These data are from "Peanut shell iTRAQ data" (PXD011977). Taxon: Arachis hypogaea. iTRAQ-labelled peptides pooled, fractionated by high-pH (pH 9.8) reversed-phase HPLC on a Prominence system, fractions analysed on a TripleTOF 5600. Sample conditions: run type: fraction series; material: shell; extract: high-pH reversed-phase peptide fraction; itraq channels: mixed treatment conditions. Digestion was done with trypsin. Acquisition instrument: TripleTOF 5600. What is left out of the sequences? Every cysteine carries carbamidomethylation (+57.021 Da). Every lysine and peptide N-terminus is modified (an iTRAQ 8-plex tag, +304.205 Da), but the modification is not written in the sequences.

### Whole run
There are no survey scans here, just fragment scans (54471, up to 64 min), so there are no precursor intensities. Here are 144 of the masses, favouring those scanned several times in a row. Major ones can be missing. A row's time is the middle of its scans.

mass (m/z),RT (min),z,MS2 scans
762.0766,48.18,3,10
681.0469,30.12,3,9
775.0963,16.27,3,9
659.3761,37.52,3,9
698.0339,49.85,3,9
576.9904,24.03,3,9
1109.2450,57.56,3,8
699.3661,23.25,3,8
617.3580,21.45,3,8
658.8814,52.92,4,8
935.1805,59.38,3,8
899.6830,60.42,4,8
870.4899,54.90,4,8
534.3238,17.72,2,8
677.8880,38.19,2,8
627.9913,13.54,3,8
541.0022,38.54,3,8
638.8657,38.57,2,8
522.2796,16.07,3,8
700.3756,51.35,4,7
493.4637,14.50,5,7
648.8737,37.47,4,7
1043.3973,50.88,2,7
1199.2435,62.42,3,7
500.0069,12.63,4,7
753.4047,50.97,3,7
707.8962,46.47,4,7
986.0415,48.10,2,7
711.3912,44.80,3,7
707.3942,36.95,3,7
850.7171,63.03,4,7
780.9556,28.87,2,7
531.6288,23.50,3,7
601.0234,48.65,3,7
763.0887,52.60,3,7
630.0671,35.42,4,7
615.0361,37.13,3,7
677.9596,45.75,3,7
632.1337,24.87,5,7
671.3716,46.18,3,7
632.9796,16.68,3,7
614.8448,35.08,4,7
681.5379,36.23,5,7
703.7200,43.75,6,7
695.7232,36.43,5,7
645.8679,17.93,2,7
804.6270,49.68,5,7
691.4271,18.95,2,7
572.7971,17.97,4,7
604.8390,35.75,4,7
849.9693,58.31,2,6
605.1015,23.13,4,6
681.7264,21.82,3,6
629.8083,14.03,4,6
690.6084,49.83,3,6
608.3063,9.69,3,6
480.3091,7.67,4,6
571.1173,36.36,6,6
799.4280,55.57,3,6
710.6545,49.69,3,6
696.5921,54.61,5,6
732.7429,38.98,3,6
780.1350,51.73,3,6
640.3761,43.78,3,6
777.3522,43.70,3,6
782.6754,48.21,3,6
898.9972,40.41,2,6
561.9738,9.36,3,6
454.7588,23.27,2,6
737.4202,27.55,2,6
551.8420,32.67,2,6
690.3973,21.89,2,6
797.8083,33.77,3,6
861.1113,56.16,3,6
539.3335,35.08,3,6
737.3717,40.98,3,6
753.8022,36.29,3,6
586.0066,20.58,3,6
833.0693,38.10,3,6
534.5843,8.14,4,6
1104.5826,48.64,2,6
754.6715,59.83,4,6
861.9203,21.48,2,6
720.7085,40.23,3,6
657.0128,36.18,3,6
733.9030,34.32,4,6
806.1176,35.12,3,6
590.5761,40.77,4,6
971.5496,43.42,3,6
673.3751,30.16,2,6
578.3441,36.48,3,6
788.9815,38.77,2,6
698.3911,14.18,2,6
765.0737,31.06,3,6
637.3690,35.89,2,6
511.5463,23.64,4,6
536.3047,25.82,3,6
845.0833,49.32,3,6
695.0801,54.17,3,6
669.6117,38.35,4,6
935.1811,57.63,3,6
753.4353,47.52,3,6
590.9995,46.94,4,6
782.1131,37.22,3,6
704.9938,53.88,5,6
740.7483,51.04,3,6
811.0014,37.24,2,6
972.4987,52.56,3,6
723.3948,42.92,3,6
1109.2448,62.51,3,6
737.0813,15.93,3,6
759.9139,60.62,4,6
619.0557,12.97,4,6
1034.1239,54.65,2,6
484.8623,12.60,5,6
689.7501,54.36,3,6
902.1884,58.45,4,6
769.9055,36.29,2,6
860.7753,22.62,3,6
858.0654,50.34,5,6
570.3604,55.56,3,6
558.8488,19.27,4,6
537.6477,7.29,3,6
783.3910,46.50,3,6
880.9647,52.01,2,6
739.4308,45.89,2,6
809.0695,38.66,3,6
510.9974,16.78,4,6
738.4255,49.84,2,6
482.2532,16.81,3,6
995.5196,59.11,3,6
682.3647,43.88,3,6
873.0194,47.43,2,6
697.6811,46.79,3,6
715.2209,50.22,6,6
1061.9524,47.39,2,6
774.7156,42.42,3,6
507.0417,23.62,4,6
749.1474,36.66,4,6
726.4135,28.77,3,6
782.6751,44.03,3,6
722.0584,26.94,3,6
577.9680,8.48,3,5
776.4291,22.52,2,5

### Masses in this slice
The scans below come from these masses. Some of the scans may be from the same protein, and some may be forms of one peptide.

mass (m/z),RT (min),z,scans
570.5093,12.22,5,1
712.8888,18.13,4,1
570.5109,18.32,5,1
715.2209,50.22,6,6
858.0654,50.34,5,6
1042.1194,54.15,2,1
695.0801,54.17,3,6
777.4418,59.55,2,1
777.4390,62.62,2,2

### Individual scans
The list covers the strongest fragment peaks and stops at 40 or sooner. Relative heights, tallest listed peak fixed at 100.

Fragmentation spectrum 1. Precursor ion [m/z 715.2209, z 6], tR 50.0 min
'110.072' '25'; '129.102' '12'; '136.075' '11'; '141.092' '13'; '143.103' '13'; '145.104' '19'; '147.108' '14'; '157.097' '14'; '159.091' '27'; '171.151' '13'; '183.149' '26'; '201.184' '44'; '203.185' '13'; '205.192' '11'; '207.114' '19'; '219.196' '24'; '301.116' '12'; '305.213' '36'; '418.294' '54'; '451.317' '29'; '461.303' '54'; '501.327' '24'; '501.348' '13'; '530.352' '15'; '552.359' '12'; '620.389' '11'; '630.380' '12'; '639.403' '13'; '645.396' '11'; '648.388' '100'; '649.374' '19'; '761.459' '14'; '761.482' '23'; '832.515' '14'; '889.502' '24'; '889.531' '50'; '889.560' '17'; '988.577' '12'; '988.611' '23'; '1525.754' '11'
Likeliest peptide: ITEIAGVVVSFDPKPIQGDWN(+0.98)GAGAHTNYSTK (70%); or ITEIAGVVVSFDPKPIQGDWNGAGAHTN(+0.98)YSTK (5%); or something else (25%)
Protein: Glutamine synthetase (Ahy_A05g022752, A0A445D1F4), if the peptide is right
Peak labels, taking the likeliest candidate:
110.072	imm(H)
129.102	internal GV-CO
136.075	imm(Y)
157.097	internal GV
159.091	imm(W)
301.116	internal QGD
305.213	whole tag
418.294	b1
451.317	y1
501.327	b2-H2O
552.359	y2
620.389	a3
630.380	b3-H2O
639.403	y3
648.388	b3
761.482	b4
832.515	b5
889.531	b6
988.611	b7
1525.754	y12

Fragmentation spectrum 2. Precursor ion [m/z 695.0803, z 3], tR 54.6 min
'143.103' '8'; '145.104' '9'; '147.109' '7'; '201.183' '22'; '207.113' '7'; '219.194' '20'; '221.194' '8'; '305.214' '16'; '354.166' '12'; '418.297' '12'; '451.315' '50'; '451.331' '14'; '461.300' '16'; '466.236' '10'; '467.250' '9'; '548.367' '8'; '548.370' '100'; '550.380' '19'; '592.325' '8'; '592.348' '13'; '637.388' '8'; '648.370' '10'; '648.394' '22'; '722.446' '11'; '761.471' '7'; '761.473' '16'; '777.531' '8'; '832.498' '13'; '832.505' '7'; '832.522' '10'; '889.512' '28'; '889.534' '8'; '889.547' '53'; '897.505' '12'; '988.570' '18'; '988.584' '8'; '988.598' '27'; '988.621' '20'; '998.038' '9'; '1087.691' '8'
Likeliest peptide: ITEIAGVVVSFDPK (99%)
Protein: Glutamine synthetase (Ahy_A05g022752, A0A445D1F4)
Peak labels:
305.214	whole tag
418.297	b1
451.315	y1
548.370	y2
648.394	b3
761.471	b4
832.505	b5
889.534	b6
897.505	y5
988.598	b7

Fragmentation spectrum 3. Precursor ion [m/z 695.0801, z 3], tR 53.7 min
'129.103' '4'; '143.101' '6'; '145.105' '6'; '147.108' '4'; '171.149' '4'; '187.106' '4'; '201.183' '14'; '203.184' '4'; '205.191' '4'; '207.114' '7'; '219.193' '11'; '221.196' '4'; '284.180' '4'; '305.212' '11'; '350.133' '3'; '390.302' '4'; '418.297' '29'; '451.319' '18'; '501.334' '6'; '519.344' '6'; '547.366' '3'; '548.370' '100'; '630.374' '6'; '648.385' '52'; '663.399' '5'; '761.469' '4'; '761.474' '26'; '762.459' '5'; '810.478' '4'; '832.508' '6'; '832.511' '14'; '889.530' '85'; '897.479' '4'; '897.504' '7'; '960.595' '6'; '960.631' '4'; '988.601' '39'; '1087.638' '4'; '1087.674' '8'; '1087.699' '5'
Same precursor as scan 2. The peaks in common include scan 2's b3, b4, b5, b6, b7, y1, y2 and y5.
Likeliest peptide: ITEIAGVVVSFDPK (99%)
Protein: Glutamine synthetase (Ahy_A05g022752, A0A445D1F4)
Peak labels:
187.106	internal VS
305.212	whole tag
350.133	internal SFD
390.302	a1
418.297	b1
451.319	y1
501.334	b2-H2O
519.344	b2
548.370	y2
630.374	b3-H2O
648.385	b3
663.399	y3
761.469	b4
832.508	b5
889.530	b6
897.504	y5
988.601	b7
1087.674	b8

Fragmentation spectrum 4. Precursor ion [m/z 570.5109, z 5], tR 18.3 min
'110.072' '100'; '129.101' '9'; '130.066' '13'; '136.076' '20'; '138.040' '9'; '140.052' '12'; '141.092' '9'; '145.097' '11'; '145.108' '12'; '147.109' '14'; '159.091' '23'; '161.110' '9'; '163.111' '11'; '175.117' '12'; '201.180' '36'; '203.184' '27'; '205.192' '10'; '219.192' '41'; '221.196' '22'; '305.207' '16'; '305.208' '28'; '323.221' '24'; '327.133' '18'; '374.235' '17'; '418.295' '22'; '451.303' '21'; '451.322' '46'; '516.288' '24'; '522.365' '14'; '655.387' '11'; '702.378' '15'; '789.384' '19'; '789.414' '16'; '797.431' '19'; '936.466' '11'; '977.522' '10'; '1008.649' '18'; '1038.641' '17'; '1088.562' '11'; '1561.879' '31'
Likeliest peptide: LTGKHETADIHTFSWGVANR (90%)
Protein: Glutamine synthetase (Ahy_A05g022752, A0A445D1F4)
Peak labels:
110.072	imm(H)
159.091	imm(W)
175.117	y1
418.295	b1
516.288	y5
702.378	y6
789.414	y7
797.431	b16+++
936.466	y8
1008.649	b4
1561.879	b9

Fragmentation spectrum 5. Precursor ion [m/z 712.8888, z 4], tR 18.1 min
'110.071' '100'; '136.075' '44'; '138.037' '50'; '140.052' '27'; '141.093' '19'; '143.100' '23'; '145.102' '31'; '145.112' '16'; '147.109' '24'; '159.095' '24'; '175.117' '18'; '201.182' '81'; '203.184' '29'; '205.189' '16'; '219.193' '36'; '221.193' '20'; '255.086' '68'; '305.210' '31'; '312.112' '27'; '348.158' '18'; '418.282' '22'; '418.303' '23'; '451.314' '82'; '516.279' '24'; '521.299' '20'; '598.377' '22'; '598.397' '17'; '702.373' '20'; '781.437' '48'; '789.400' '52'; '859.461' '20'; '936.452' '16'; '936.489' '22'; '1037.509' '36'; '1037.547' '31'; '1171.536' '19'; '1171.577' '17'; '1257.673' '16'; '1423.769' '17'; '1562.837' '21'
The same neutral mass as scan 4, in a different charge state and at about the same time. Shared peaks include scan 4's b1, y1, y5, y6, y7 and y8.
Likeliest peptide: LTGKHETADIHTFSWGVANR (90%)
Protein: Glutamine synthetase (Ahy_A05g022752, A0A445D1F4)
Peak labels:
110.071	imm(H)
175.117	y1
305.210	whole tag
418.303	b1
516.279	y5
521.299	b9+++
702.373	y6
781.437	b9++
789.400	y7
936.452	y8
1037.509	y9

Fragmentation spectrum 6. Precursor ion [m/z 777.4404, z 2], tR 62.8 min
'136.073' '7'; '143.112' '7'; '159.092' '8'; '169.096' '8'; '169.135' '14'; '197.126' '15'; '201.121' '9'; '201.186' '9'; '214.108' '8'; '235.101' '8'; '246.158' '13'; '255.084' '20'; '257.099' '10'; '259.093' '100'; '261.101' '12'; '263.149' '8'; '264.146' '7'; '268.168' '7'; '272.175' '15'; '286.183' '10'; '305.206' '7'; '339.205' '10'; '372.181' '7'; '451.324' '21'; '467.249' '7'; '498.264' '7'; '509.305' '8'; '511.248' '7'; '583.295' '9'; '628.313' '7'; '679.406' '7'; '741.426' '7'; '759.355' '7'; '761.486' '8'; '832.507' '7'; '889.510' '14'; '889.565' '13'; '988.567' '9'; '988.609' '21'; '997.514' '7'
Likeliest peptide: ITEIAGVVVSFD (45%); or something else (55%)
Protein: Glutamine synthetase (Ahy_A05g022752, A0A445D1F4), if the peptide is right
Peak labels:
761.486	b4
832.507	b5
988.609	b7

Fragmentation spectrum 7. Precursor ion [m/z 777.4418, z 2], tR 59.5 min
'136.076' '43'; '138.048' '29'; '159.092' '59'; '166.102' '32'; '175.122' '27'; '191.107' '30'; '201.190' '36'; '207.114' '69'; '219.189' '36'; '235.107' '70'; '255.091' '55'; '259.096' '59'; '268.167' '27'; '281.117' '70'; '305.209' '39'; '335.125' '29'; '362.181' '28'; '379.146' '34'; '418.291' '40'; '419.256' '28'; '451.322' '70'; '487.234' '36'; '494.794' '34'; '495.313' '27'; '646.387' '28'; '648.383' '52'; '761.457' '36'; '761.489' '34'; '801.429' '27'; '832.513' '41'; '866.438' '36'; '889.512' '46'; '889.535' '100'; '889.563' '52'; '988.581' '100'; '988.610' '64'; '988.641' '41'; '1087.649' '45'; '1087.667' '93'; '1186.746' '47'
Relative to scan 3, this peptide measures about 529.35 Da lighter. Recurring here: scan 3's b1, b3, b4, b5, b6, b7 and b8.
Likeliest peptide: ITEIAGVVVSFD (99%)
Protein: Glutamine synthetase (Ahy_A05g022752, A0A445D1F4)
Peak labels:
281.117	y2
418.291	b1
648.383	b3
761.457	b4
832.513	b5
889.535	b6
988.610	b7
1087.667	b8
1186.746	b9

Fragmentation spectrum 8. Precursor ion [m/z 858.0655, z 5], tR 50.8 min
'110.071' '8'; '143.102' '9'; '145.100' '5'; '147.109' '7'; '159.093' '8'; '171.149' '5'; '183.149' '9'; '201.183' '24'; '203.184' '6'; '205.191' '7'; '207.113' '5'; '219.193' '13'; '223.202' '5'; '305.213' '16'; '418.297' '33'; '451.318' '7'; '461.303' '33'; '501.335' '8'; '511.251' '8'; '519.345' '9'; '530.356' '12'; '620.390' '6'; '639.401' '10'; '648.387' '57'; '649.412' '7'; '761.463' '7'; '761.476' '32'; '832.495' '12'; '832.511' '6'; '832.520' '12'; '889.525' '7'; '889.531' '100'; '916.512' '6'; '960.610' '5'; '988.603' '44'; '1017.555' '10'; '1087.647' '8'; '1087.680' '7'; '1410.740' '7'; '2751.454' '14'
Relative to scan 2, this peptide measures about 2203.07 Da heavier. The peaks in common include that scan's b1, b3, b4, b5, b6, b7 and y1. Moved by the same mass: that scan's y2 to 2751.454 (y20 here).
Likeliest peptide: ITEIAGVVVSFDPKPIQGDWN(+0.98)GAGAHTNYSTK (65%); or ITEIAGVVVSFDPKPIQGDWNGAGAHTNYSTK with an M+1 precursor (15%); or something else (20%)
Protein: Glutamine synthetase (Ahy_A05g022752, A0A445D1F4), if the peptide is right
Peak labels, taking the likeliest candidate:
110.071	imm(H)
159.093	imm(W)
305.213	whole tag
418.297	b1
451.318	y1
501.335	b2-H2O
511.251	internal PIQGD
519.345	b2
620.390	a3
639.401	y3
648.387	b3
761.476	b4
832.511	b5
889.531	b6
916.512	y5
960.610	a7
988.603	b7
1017.555	y6
1087.680	b8
1410.740	y11
2751.454	y20

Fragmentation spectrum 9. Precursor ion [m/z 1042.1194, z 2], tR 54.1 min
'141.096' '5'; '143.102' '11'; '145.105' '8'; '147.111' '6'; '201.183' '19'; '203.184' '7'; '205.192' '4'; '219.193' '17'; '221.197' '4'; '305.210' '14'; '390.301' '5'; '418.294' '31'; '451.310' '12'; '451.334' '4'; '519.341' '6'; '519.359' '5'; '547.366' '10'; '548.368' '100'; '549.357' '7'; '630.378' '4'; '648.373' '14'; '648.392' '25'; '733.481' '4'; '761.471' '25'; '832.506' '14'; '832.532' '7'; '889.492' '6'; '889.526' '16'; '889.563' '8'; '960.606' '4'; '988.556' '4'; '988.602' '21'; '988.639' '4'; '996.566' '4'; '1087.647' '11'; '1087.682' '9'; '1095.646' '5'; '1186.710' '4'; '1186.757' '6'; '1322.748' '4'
The same neutral mass as scan 2, in a different charge state and at about the same time. Shared peaks include that scan's b1, b3, b4, b5, b6, b7, y1 and y2.
Likeliest peptide: ITEIAGVVVSFDPK (99%)
Protein: Glutamine synthetase (Ahy_A05g022752, A0A445D1F4)
Peak labels:
305.210	whole tag
390.301	a1
418.294	b1
451.310	y1
519.341	b2
548.368	y2
630.378	b3-H2O
648.392	b3
761.471	b4
832.506	b5
889.526	b6
960.606	a7
988.602	b7
996.566	y6
1087.682	b8
1095.646	y7
1186.757	b9
1322.748	y10

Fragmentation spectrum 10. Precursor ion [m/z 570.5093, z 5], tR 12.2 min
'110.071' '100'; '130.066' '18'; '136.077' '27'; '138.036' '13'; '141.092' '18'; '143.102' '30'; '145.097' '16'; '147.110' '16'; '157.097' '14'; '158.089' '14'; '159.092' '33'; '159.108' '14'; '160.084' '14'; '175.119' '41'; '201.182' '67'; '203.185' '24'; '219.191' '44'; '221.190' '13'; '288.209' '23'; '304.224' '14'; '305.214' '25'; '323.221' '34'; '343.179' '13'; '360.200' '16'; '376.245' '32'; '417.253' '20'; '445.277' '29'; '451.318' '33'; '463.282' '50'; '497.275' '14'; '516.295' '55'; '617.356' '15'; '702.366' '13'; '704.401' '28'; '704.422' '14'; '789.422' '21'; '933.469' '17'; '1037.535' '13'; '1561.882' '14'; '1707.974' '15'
Same precursor as scan 4, but 6 min earlier. Recurring here: scan 4's b9, y1, y5 and y6.
Likeliest peptide: LTGKHETADIHTFSWGVANR (90%)
Protein: Glutamine synthetase (Ahy_A05g022752, A0A445D1F4)
Peak labels:
110.071	imm(H)
158.089	y1-NH3
159.092	imm(W)
175.119	y1
305.214	whole tag
343.179	y3-NH3
360.200	y3
516.295	y5
702.366	y6
1037.535	y9
1561.882	b9

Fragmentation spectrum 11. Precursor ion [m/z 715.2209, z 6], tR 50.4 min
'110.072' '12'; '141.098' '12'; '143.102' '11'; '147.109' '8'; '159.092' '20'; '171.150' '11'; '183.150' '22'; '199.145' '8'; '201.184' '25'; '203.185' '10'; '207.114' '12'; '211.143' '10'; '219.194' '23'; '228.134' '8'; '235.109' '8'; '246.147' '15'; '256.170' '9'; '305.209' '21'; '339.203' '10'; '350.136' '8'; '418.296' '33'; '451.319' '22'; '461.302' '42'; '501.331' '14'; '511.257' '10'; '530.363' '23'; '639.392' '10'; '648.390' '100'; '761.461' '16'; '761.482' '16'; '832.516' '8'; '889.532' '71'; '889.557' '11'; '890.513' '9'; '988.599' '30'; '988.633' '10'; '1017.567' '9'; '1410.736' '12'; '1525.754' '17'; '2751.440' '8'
Relative to scan 9, this peptide measures about 2203.06 Da heavier. Shared peaks include scan 9's b1, b3, b4, b5, b6, b7 and y1. Shifted by that mass: that scan's y2 to 2751.440 (y20 here).
Likeliest peptide: ITEIAGVVVSFDPKPIQGDWN(+0.98)GAGAHTNYSTK (85%); or something else (15%)
Protein: Glutamine synthetase (Ahy_A05g022752, A0A445D1F4)
Peak labels:
110.072	imm(H)
159.092	imm(W)
171.150	internal VV-CO
183.150	internal PI-CO
199.145	internal VV
207.114	internal SF-CO
211.143	internal PI
228.134	internal AGV
235.109	internal SF
339.203	internal PIQ
350.136	internal SFD
418.296	b1
451.319	y1
501.331	b2-H2O
530.363	internal PK
639.392	y3
648.390	b3
761.461	b4
832.516	b5
889.532	b6
988.599	b7
1017.567	y6
1410.736	y11
1525.754	y12
2751.440	y20

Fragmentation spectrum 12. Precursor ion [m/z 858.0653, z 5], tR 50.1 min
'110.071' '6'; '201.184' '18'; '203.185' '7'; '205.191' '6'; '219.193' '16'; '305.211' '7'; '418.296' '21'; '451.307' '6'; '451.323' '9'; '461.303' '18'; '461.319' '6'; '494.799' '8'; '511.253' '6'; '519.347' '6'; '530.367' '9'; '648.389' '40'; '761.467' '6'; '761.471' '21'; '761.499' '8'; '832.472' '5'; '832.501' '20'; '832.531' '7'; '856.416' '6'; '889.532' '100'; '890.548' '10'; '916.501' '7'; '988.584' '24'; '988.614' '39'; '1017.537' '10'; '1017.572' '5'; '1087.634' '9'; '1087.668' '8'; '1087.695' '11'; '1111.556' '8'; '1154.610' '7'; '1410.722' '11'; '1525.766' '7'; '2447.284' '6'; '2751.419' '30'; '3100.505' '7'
The same neutral mass as scan 11, at another charge and at about the same time. Recurring here: that scan's b4, b5, b6, b7, y1, y11, y12 and y20.
Likeliest peptide: ITEIAGVVVSFDPKPIQGDWN(+0.98)GAGAHTNYSTK (98%)
Protein: Glutamine synthetase (Ahy_A05g022752, A0A445D1F4)
Peak labels:
110.071	imm(H)
305.211	whole tag
418.296	b1
451.323	y1
511.253	internal PIQGD
519.347	b2
648.389	b3
761.471	b4
832.501	b5
856.416	y13++
889.532	b6
916.501	y5
988.584	b7
1017.537	y6
1087.668	b8
1111.556	y18++
1154.610	y7
1410.722	y11
1525.766	y12
2751.419	y20
3100.505	y23

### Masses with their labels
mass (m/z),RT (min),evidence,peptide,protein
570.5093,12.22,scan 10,LTGKHETADIHTFSWGVANR,Glutamine synthetase (A0A445D1F4)
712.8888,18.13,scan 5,LTGKHETADIHTFSWGVANR,Glutamine synthetase (A0A445D1F4)
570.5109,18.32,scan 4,LTGKHETADIHTFSWGVANR,Glutamine synthetase (A0A445D1F4)
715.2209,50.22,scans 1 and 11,ITEIAGVVVSFDPKPIQGDWN(+0.98)GAGAHTNYSTK,Glutamine synthetase (A0A445D1F4)
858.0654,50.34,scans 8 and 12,ITEIAGVVVSFDPKPIQGDWN(+0.98)GAGAHTNYSTK,Glutamine synthetase (A0A445D1F4)
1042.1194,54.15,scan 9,ITEIAGVVVSFDPK,Glutamine synthetase (A0A445D1F4)
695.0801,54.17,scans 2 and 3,ITEIAGVVVSFDPK,Glutamine synthetase (A0A445D1F4)
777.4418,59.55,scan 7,ITEIAGVVVSFD,Glutamine synthetase (A0A445D1F4)
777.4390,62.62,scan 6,ITEIAGVVVSFD (only a guess),"Glutamine synthetase (A0A445D1F4), if the peptide is right"

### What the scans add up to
- Scans 2, 3, 4, 5, 7, 9, 10, 11 and 12: 4 peptides of Glutamine synthetase (Ahy_A05g022752, A0A445D1F4). These scans cover residues 225-256 and 293-312 of its 357 residues. Scans 1, 6 and 8 may belong here too.